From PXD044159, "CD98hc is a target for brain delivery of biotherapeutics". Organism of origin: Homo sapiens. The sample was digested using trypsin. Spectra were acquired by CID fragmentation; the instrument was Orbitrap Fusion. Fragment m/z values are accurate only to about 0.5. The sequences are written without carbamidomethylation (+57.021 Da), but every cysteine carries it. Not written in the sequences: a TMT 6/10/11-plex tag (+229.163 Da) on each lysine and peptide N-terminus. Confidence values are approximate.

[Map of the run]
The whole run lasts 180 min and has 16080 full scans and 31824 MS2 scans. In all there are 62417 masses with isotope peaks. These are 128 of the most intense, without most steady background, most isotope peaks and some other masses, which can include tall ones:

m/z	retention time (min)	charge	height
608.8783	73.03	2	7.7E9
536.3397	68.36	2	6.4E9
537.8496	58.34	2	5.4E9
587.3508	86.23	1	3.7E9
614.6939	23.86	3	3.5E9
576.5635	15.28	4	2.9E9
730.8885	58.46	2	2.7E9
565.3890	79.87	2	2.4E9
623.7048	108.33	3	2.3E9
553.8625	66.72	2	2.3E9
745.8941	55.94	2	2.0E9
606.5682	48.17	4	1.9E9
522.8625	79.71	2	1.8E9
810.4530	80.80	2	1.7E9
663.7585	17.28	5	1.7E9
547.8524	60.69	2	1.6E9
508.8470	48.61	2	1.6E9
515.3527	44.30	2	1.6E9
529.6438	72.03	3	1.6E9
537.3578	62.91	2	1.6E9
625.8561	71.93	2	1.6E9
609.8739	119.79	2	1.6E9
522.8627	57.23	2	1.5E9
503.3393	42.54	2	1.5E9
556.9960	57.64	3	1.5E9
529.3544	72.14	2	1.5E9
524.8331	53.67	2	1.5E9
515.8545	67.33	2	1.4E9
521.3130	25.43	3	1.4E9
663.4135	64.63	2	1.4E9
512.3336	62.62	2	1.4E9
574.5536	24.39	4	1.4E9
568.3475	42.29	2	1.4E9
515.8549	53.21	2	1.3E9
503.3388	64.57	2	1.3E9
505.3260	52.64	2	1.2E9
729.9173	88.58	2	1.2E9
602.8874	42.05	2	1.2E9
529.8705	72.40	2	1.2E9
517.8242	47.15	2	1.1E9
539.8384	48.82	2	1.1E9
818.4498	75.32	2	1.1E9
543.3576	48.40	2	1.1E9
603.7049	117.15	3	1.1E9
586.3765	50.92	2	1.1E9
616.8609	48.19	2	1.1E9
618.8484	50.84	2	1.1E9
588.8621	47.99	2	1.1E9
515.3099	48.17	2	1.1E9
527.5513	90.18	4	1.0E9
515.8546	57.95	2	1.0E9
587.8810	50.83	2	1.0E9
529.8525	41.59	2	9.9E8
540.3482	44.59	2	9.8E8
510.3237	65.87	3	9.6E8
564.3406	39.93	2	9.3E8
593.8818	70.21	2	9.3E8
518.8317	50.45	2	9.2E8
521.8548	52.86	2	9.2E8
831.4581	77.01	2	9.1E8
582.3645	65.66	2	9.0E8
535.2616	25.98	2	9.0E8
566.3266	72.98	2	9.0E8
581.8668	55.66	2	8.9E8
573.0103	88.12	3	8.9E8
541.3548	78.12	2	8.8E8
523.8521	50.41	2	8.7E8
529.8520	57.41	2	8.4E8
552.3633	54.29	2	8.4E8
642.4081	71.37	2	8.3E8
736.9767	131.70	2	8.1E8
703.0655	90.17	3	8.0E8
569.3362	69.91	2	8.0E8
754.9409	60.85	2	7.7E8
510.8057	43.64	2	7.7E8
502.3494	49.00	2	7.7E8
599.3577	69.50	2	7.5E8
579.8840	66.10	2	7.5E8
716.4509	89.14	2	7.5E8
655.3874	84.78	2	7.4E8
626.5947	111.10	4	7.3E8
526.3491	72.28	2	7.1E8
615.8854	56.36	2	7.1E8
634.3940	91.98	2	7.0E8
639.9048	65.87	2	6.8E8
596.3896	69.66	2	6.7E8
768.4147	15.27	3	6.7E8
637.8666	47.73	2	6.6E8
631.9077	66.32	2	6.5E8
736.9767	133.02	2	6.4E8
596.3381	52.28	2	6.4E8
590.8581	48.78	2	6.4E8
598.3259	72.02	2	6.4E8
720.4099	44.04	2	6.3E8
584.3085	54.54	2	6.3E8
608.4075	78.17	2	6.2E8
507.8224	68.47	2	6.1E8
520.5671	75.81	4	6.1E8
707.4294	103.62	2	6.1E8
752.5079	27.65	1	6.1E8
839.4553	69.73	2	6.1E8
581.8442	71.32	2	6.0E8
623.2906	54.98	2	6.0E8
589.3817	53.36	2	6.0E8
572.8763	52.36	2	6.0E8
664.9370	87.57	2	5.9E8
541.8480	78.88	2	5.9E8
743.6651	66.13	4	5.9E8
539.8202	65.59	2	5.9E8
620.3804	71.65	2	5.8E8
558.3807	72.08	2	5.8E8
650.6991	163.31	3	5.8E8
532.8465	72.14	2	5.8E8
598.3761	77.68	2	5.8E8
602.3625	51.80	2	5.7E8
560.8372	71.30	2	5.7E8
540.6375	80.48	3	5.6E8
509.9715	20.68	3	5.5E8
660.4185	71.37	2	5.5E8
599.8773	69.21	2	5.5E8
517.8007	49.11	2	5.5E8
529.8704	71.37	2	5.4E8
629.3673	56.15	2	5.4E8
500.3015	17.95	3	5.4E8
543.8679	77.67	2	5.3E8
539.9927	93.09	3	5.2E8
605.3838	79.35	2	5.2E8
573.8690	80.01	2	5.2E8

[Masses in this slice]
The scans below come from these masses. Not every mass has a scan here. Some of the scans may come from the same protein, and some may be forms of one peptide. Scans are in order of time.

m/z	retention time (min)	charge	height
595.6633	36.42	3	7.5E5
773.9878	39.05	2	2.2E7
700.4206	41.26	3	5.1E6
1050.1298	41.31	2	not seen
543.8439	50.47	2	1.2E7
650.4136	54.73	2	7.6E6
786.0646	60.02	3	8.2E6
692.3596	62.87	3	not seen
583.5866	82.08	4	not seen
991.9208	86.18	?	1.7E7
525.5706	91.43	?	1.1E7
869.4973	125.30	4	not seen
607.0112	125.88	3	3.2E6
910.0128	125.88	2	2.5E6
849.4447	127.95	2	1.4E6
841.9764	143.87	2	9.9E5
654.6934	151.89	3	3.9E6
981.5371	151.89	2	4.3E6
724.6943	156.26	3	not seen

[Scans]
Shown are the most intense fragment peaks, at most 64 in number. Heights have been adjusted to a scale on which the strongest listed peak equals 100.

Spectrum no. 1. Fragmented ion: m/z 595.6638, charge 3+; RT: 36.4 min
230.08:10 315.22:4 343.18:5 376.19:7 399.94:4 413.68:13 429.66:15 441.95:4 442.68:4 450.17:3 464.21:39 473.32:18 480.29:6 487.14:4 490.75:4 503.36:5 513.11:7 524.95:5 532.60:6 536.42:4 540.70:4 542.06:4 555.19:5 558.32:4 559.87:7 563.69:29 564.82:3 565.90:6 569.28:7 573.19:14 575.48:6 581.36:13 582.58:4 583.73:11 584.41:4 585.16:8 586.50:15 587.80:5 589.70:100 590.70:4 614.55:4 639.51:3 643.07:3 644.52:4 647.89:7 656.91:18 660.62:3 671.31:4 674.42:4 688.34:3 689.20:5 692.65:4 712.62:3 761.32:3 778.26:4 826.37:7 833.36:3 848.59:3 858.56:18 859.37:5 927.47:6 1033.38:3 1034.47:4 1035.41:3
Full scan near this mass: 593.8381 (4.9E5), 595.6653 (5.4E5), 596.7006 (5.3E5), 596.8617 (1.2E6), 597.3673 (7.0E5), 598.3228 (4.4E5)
Explained peaks: 376.19 -> y1, 473.32 -> y2, 674.42 -> y4, 761.32 -> y5, 858.56 -> y6, 429.66 -> y6²⁺, 480.29 -> y7²⁺, 343.18 -> b1, 503.36 -> b2, 826.37 -> b5, 413.68 -> b5²⁺, 927.47 -> b6, 464.21 -> b6²⁺, 656.91 -> b10²⁺, 671.31 -> b4-H2O, 315.22 -> a1, 589.70 -> parent-H2O³⁺, 859.37 -> y6+i
Suggested sequence: ICSVHTPSSNPK
Confidence: confident
Protein: Disintegrin and metalloproteinase domain-containing protein 10 (ADAM10, O14672)

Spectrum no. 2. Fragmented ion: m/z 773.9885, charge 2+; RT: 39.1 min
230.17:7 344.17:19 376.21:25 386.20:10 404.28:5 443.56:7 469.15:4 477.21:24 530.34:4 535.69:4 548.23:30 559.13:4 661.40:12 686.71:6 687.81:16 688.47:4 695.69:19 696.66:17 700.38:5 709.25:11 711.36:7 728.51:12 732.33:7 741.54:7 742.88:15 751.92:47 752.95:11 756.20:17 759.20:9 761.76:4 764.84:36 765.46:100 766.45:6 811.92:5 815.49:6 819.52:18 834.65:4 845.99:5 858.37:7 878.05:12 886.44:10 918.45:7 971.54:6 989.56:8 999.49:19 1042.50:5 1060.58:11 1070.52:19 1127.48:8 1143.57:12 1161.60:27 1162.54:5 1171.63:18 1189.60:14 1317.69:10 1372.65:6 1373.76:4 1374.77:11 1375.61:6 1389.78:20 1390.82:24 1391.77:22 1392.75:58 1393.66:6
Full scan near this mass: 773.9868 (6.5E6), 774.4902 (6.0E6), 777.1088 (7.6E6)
Explained peaks: 376.21 -> y1, 477.21 -> y2, 548.23 -> y3, 661.40 -> y4, 732.33 -> y5, 819.52 -> y6, 918.45 -> y7, 989.56 -> y8, 1060.58 -> y9, 1161.60 -> y10, 386.20 -> b1, 728.51 -> b5, 815.49 -> b6, 886.44 -> b7, 999.49 -> b8, 1070.52 -> b9, 1171.63 -> b10, 1143.57 -> y10-H2O, 469.15 -> b2-H2O, 711.36 -> b5-NH3, 700.38 -> a5, 858.37 -> a7, 764.84 -> parent-H2O²⁺, 1162.54 -> y10+i
Suggested sequence: RTAAVSAIATK
Confidence: confident
Protein: Ketimine reductase mu-crystallin (CRYM, Q14894)

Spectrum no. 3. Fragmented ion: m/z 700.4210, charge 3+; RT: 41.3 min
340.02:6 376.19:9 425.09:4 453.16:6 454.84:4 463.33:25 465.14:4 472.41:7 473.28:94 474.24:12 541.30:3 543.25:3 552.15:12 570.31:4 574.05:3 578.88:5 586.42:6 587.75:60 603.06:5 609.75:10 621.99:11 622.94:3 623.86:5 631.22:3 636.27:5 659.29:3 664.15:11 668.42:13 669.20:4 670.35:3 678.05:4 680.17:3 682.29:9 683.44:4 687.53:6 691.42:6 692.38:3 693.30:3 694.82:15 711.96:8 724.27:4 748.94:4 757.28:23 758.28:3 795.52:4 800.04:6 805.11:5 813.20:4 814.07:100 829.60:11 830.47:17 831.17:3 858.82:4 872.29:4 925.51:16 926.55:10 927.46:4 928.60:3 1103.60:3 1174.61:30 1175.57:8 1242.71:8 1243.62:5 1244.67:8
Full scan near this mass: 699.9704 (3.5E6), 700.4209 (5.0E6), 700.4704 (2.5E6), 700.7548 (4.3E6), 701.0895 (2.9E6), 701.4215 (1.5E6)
Explained peaks: 376.19 -> y1, 473.28 -> y2, 586.42 -> y3, 925.51 -> y6, 463.33 -> y6²⁺, 1103.60 -> b7, 552.15 -> b7²⁺, 1174.61 -> b8, 587.75 -> b8²⁺, 814.07 -> b12²⁺, 757.28 -> b11²⁺ or y13²⁺, 474.24 -> y2+i, 926.55 -> y6+i, 1175.57 -> b8+i
Suggested sequence: KPASSSSAPQNIPK
Confidence: confident
Protein: Enhancer of mRNA-decapping protein 3 (EDC3, Q96F86)

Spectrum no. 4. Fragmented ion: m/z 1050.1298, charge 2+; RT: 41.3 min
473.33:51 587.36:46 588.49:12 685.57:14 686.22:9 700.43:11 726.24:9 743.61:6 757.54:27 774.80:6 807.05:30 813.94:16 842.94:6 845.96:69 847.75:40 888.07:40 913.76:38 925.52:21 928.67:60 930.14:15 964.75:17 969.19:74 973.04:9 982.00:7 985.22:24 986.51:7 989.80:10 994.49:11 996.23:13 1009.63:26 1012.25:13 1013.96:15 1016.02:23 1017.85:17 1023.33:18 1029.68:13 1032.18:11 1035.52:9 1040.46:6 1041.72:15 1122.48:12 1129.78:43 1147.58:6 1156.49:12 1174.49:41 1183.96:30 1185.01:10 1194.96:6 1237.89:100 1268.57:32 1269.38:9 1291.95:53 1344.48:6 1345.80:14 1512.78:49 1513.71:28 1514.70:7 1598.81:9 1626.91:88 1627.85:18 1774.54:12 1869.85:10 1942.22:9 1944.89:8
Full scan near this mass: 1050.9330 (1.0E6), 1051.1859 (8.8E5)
The same neutral mass as scan 3, at another charge and at about the same time. Shared peaks include that scan's b12²⁺, y2 and y6.
Explained peaks: 473.33 -> y2, 700.43 -> y4, 925.52 -> y6, 1512.78 -> y13, 587.36 -> b1, 1626.91 -> b12, 813.94 -> b12²⁺, 588.49 -> b1+i, 1627.85 -> b12+i
Suggested sequence: KPASSSSAPQNIPK
Confidence: confident
Protein: Enhancer of mRNA-decapping protein 3 (EDC3, Q96F86)

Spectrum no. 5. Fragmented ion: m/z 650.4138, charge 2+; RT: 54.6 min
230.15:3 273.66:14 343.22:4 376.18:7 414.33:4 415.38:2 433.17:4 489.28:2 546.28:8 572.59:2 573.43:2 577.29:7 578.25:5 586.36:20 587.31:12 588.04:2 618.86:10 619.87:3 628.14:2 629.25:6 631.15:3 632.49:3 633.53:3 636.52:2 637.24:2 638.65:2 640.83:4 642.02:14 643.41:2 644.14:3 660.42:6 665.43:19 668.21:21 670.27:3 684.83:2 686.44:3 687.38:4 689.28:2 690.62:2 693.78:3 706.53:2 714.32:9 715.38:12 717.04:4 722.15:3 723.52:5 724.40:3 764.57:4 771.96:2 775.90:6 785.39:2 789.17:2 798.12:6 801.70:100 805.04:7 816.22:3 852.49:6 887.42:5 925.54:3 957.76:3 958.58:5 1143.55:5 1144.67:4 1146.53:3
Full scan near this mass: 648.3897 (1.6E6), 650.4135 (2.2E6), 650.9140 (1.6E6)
Explained peaks: 376.18 -> y1, 489.28 -> y2, 586.36 -> y3, 343.22 -> b1, 414.33 -> b2, 577.29 -> b3, 714.32 -> b4
Suggested sequence: LAYHPLK
Confidence: probable
Protein: Protein Niban 2 (NIBAN2, Q96TA1)

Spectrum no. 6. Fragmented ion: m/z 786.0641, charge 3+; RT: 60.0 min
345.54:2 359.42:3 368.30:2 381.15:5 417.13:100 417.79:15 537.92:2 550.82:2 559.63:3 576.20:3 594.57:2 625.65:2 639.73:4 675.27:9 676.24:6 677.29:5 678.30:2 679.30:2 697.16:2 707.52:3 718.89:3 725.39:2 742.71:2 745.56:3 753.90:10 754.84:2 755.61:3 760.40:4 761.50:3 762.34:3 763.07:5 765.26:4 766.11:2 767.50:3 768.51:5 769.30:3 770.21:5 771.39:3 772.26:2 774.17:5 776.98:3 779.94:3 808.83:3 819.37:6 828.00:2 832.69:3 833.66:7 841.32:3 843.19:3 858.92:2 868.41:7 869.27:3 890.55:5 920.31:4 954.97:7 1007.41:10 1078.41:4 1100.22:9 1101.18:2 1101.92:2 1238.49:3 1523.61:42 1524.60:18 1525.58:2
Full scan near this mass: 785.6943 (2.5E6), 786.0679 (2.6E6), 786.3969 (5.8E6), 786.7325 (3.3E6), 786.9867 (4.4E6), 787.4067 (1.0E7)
Explained peaks: 576.20 -> y4, 675.27 -> y5, 819.37 -> y7, 920.31 -> y8, 1007.41 -> y9, 1078.41 -> y10, 1238.49 -> y11, 1523.61 -> y14, 417.13 -> b3²⁺, 639.73 -> b7²⁺, 718.89 -> b9²⁺, 841.32 -> b12²⁺, 954.97 -> b14²⁺, 1524.60 -> y14+i
Suggested sequence: KMDPSTCASTGSVQWSR
Confidence: confident
Protein: Disintegrin and metalloproteinase domain-containing protein 10 (ADAM10, O14672)

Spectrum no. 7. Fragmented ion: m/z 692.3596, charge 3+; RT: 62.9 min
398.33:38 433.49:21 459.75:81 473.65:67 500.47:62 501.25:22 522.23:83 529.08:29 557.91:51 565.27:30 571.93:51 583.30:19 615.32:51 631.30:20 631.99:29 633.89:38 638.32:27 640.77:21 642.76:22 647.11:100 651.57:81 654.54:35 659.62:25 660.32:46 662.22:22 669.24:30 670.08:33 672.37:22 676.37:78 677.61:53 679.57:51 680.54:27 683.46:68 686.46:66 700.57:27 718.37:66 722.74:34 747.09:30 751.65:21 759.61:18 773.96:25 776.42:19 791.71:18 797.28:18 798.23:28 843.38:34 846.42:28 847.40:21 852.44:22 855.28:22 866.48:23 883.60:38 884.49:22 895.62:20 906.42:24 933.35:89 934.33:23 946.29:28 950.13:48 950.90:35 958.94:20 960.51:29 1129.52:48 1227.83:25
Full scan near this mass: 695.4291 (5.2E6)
Explained peaks: 631.30 -> y5, 718.37 -> y6, 846.42 -> y7, 933.35 -> y8, 1129.52 -> y10, 565.27 -> y10²⁺, 946.29 -> b5, 473.65 -> b5²⁺, 522.23 -> b6²⁺, 571.93 -> b7²⁺, 615.32 -> b8²⁺, 679.57 -> b9²⁺, 722.74 -> b10²⁺, 843.38 -> b12²⁺, 797.28 -> b4-H2O, 686.46 -> parent-H2O³⁺, 934.33 -> y8+i
Suggested sequence: RWENMPVSQSLQTNR
Confidence: confident
Protein: Vacuolar protein-sorting-associated protein 36 (VPS36, Q86VN1)

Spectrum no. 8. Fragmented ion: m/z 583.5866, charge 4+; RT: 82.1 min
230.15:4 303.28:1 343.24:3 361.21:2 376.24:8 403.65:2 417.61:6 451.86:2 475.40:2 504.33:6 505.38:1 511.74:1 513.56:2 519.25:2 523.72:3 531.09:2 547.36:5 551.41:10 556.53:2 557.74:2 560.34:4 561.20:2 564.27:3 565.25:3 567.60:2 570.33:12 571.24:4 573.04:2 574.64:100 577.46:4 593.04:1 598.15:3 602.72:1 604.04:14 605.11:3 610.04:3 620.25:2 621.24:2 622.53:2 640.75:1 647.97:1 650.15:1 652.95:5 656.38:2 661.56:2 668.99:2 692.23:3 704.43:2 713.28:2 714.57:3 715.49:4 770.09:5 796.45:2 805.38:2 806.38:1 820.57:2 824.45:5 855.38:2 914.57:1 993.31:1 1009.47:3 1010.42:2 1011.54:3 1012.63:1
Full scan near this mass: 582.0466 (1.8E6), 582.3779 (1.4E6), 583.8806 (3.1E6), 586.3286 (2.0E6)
Explained peaks: 376.24 -> y1, 504.33 -> y2, 692.23 -> y4, 770.09 -> b12²⁺, 604.04 -> y9²⁺ or b9-H2O²⁺, 505.38 -> y2+i
Suggested sequence: TISQHQISTSIITSTQK
Confidence: confident
Protein: NADH-ubiquinone oxidoreductase chain 5 (MT-ND5, P03915)

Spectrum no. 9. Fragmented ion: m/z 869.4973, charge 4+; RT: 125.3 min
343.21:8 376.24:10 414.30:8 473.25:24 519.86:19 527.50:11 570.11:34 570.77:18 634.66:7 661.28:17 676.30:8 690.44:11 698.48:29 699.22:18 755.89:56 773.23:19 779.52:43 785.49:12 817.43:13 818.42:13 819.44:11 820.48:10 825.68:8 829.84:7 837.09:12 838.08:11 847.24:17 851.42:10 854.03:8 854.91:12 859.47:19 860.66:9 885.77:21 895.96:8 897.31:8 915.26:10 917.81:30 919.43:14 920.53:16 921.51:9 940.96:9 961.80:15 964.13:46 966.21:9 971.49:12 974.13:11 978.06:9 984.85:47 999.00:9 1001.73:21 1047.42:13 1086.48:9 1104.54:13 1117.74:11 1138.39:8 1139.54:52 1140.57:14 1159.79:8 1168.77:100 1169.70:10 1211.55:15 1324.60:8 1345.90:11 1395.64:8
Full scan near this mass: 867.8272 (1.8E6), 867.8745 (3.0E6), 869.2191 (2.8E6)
Explained peaks: 376.24 -> y1, 473.25 -> y2, 698.48 -> y4, 785.49 -> y5, 971.49 -> y7, 1139.54 -> y9, 570.11 -> y9²⁺, 634.66 -> y11²⁺, 519.86 -> b8²⁺, 676.30 -> b11²⁺, 1047.42 -> b19²⁺, 1104.54 -> b20²⁺, 1168.77 -> b22²⁺, 1345.90 -> b26²⁺, 1117.74 -> b9-H2O, 1159.79 -> b22-H2O²⁺, 1140.57 -> y9+i
Suggested sequence: GLLAQGLRPESPPPAGPLLNGAPAGESPQPK
Confidence: probable
Protein: Protein Niban 2 (NIBAN2, Q96TA1)

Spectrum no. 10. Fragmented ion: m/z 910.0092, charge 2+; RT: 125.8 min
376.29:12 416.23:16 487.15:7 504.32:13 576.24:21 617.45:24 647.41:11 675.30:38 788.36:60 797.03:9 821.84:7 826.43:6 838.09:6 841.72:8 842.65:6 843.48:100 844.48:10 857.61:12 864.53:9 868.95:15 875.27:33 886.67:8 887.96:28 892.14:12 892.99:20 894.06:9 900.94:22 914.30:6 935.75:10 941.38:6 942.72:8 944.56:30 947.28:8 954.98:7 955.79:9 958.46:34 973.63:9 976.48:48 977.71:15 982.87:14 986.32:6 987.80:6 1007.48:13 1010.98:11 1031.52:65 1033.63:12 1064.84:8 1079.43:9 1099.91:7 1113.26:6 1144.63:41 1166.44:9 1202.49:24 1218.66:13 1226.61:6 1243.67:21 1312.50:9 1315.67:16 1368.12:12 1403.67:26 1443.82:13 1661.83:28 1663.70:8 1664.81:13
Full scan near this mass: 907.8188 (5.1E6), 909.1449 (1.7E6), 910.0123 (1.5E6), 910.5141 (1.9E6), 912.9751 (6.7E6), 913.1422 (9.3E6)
Explained peaks: 376.29 -> y1, 504.32 -> y2, 617.45 -> y3, 843.48 -> y5, 944.56 -> y6, 1031.52 -> y7, 1144.63 -> y8, 1243.67 -> y9, 1403.67 -> y10, 416.23 -> b1, 576.24 -> b2, 675.30 -> b3, 788.36 -> b4, 875.27 -> b5, 976.48 -> b6, 1202.49 -> b8, 1315.67 -> b9, 1443.82 -> b10, 487.15 -> y2-NH3, 826.43 -> y5-NH3, 1226.61 -> y9-NH3, 958.46 -> b6-H2O, 647.41 -> a3, 900.94 -> parent-H2O²⁺, 844.48 -> y5+i
Suggested sequence: WCVLSTPEIQK
Confidence: confident
Protein: Melanotransferrin (MELTF, P08582)

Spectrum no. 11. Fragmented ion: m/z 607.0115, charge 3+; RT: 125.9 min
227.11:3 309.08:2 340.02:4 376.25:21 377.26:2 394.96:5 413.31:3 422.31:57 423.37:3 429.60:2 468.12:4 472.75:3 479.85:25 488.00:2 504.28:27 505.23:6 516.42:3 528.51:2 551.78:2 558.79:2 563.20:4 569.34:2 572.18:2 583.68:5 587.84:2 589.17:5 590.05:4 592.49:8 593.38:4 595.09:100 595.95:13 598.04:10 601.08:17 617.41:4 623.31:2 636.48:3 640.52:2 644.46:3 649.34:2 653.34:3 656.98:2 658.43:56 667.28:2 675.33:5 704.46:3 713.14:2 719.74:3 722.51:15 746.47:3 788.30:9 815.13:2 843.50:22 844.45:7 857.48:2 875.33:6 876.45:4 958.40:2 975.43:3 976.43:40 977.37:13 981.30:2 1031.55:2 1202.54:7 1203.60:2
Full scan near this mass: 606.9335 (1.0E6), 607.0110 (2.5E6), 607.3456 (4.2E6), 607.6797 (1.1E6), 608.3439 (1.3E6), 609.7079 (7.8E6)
The same neutral mass as scan 10, in a different charge state and at about the same time. Shared peaks include scan 10's b5, b6, b8, y1, y2, y3, y5 and y7.
Explained peaks: 376.25 -> y1, 504.28 -> y2, 617.41 -> y3, 746.47 -> y4, 843.50 -> y5, 422.31 -> y5²⁺, 472.75 -> y6²⁺, 1031.55 -> y7, 516.42 -> y7²⁺, 675.33 -> b3, 788.30 -> b4, 875.33 -> b5, 976.43 -> b6, 1202.54 -> b8, 658.43 -> b9²⁺, 722.51 -> b10²⁺, 479.85 -> b6-H2O²⁺, 649.34 -> b9-H2O²⁺, 601.08 -> parent-H2O³⁺, 377.26 -> y1+i, 505.23 -> y2+i, 844.45 -> y5+i, 876.45 -> b5+i, 977.37 -> b6+i, 1203.60 -> b8+i
Suggested sequence: WCVLSTPEIQK
Confidence: confident
Protein: Melanotransferrin (MELTF, P08582)

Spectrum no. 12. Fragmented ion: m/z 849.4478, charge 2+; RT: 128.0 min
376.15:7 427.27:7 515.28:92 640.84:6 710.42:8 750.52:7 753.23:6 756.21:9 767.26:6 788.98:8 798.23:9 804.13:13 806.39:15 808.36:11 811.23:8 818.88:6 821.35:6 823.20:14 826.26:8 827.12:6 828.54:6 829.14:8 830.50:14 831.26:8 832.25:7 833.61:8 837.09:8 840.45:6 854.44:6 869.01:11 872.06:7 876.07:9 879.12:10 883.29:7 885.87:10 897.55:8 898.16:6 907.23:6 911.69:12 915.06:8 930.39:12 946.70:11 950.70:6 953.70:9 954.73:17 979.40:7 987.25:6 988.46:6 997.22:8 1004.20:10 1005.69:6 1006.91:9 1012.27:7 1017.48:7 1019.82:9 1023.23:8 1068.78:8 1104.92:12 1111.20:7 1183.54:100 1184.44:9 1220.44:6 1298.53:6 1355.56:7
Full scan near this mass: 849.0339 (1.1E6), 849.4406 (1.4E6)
Explained peaks: 515.28 -> y5, 1298.53 -> y11, 710.42 -> b4, 811.23 -> b5, 1183.54 -> b8, 979.40 -> b6-H2O, 840.45 -> parent-H2O²⁺, 1184.44 -> b8+i
Suggested sequence: AVFYTWADPVGSR
Confidence: confident
Protein: Intermembrane lipid transfer protein VPS13A (VPS13A, Q96RL7)

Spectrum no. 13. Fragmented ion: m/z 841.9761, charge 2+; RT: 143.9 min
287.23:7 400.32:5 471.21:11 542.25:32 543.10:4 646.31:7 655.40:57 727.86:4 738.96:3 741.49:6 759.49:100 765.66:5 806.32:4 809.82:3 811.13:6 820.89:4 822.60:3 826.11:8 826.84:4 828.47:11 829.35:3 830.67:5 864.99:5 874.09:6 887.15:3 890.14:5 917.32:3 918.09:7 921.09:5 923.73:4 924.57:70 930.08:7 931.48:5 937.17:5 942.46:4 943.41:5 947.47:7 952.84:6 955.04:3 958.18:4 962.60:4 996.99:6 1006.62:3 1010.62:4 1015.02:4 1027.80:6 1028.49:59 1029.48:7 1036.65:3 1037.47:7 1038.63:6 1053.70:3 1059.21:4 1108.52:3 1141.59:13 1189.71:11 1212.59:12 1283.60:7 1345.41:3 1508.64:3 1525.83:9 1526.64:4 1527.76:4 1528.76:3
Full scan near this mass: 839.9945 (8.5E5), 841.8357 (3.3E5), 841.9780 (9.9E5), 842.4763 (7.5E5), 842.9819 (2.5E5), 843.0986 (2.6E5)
Explained peaks: 646.31 -> y5, 759.49 -> y6, 931.48 -> y8, 1028.49 -> y9, 1141.59 -> y10, 1212.59 -> y11, 1283.60 -> y12, 287.23 -> b1, 400.32 -> b2, 471.21 -> b3, 542.25 -> b4, 655.40 -> b5, 924.57 -> b8, 1037.47 -> b9, 1508.64 -> b13, 741.49 -> y6-H2O, 1010.62 -> y9-H2O, 543.10 -> b4+i, 1029.48 -> y9+i, 1038.63 -> b9+i
Suggested sequence: GLAALPGDLPSWTR
Confidence: confident
Protein: Leucine-rich repeats and immunoglobulin-like domains protein 1 (LRIG1, Q96JA1)

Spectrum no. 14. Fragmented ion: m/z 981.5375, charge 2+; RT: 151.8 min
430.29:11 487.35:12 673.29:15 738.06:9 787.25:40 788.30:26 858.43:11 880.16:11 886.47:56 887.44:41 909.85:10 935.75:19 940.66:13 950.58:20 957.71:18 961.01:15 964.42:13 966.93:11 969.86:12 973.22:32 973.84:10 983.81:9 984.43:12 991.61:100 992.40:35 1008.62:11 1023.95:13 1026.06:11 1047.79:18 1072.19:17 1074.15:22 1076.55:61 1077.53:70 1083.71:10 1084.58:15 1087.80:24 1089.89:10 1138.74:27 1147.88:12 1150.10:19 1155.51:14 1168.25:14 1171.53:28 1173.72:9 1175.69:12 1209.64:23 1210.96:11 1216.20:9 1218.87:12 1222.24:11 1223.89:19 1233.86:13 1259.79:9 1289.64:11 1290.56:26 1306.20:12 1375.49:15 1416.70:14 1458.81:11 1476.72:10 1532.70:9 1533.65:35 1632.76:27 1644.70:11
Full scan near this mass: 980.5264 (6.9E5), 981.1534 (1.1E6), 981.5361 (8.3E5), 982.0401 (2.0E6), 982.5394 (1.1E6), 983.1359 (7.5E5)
Explained peaks: 1076.55 -> y10, 1175.69 -> y11, 1289.64 -> y12, 1532.70 -> y14, 430.29 -> b2, 487.35 -> b3, 673.29 -> b4, 787.25 -> b5, 886.47 -> b6, 1458.81 -> y13-NH3, 858.43 -> a6, 788.30 -> b5+i, 887.44 -> b6+i
Suggested sequence: TVGWNVPVGYLVESGR
Confidence: probable
Protein: Melanotransferrin (MELTF, P08582)

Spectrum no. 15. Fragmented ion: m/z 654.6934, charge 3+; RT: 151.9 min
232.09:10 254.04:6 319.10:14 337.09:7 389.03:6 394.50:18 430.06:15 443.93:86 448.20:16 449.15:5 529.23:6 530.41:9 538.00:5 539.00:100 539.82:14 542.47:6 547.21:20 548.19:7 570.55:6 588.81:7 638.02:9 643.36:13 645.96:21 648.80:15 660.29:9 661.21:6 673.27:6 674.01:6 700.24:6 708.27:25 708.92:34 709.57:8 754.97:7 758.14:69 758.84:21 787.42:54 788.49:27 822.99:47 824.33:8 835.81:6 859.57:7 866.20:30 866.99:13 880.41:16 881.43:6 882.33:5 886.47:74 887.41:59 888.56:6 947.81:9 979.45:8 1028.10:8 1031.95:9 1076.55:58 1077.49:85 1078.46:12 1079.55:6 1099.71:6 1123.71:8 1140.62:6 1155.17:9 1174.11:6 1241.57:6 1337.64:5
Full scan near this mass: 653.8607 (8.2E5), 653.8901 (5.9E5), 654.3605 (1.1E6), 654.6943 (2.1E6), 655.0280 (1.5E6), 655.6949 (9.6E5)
Same neutral mass as scan 14, at another charge and at about the same time. Shared peaks include scan 14's b4, b5, b6 and y10.
Explained peaks: 232.09 -> y2, 319.10 -> y3, 448.20 -> y4, 547.21 -> y5, 660.29 -> y6, 880.41 -> y8, 979.45 -> y9, 1076.55 -> y10, 539.00 -> y10²⁺, 588.81 -> y11²⁺, 673.27 -> b4, 787.42 -> b5, 886.47 -> b6, 443.93 -> b6²⁺, 708.27 -> b11²⁺, 758.14 -> b12²⁺, 866.20 -> b14²⁺, 529.23 -> y5-H2O, 648.80 -> parent-H2O³⁺, 449.15 -> y4+i, 548.19 -> y5+i, 788.49 -> b5+i, 881.43 -> y8+i
Suggested sequence: TVGWNVPVGYLVESGR
Confidence: confident
Protein: Melanotransferrin (MELTF, P08582)

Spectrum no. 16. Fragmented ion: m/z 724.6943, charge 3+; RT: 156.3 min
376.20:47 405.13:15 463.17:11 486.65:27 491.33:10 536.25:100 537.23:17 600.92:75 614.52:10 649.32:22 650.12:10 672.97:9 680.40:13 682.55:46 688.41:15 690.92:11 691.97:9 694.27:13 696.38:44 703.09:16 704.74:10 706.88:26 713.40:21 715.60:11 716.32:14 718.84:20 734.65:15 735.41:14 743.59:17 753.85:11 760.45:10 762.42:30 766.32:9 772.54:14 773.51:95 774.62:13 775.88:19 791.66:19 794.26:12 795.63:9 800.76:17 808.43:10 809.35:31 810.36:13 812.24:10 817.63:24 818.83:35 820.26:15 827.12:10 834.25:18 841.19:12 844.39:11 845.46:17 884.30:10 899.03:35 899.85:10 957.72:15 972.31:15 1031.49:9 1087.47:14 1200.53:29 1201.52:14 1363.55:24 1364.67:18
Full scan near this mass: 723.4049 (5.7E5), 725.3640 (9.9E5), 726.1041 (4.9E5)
Explained peaks: 376.20 -> y1, 536.25 -> y2, 649.32 -> y3, 809.35 -> y4, 405.13 -> y4²⁺, 972.31 -> y5, 486.65 -> y5²⁺, 775.88 -> y10²⁺, 1087.47 -> b7, 1200.53 -> b8, 600.92 -> b8²⁺, 1363.55 -> b9, 682.55 -> b9²⁺, 762.42 -> b10²⁺, 818.83 -> b11²⁺, 899.03 -> b12²⁺, 537.23 -> y2+i, 810.36 -> y4+i, 1201.52 -> b8+i, 1364.67 -> b9+i
Suggested sequence: YNDNFFGLYCICK
Confidence: confident
Protein: Putative E3 ubiquitin-protein ligase UBR7 (UBR7, Q8N806)

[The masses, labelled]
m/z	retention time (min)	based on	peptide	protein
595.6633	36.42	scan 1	ICSVHTPSSNPK	ADAM10
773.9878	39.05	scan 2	RTAAVSAIATK	CRYM
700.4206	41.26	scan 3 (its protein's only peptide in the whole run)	KPASSSSAPQNIPK	EDC3 (rests on one peptide)
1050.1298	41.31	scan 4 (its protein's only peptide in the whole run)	KPASSSSAPQNIPK	EDC3 (rests on one peptide)
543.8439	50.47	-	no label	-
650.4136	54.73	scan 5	LAYHPLK	NIBAN2
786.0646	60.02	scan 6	KMDPSTCASTGSVQWSR	ADAM10
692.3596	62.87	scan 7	RWENMPVSQSLQTNR	VPS36
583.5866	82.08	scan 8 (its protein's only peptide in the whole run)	TISQHQISTSIITSTQK	MT-ND5 (rests on one peptide)
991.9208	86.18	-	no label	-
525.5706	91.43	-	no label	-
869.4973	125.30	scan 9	GLLAQGLRPESPPPAGPLLNGAPAGESPQPK	NIBAN2
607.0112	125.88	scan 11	WCVLSTPEIQK	MELTF
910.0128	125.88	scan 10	WCVLSTPEIQK	MELTF
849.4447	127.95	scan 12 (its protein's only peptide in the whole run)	AVFYTWADPVGSR	VPS13A (rests on one peptide)
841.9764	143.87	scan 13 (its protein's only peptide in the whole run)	GLAALPGDLPSWTR	LRIG1 (rests on one peptide)
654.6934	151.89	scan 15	TVGWNVPVGYLVESGR	MELTF
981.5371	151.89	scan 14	TVGWNVPVGYLVESGR	MELTF
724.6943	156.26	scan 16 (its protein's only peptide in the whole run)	YNDNFFGLYCICK	UBR7 (rests on one peptide)

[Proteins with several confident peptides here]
- Scans 1 and 6: 2 peptides of Disintegrin and metalloproteinase domain-containing protein 10 (ADAM10, O14672). These scans cover residues 601-617 and 698-709 of its 748 residues.
- Scans 5 and 9: 2 peptides of Protein Niban 2 (NIBAN2, Q96TA1). These scans cover residues 395-401 and 655-685 of its 746 residues.
- Scans 10, 11, 14 and 15: 2 peptides of Melanotransferrin (MELTF, P08582). These scans cover residues 137-152 and 368-378 of its 738 residues.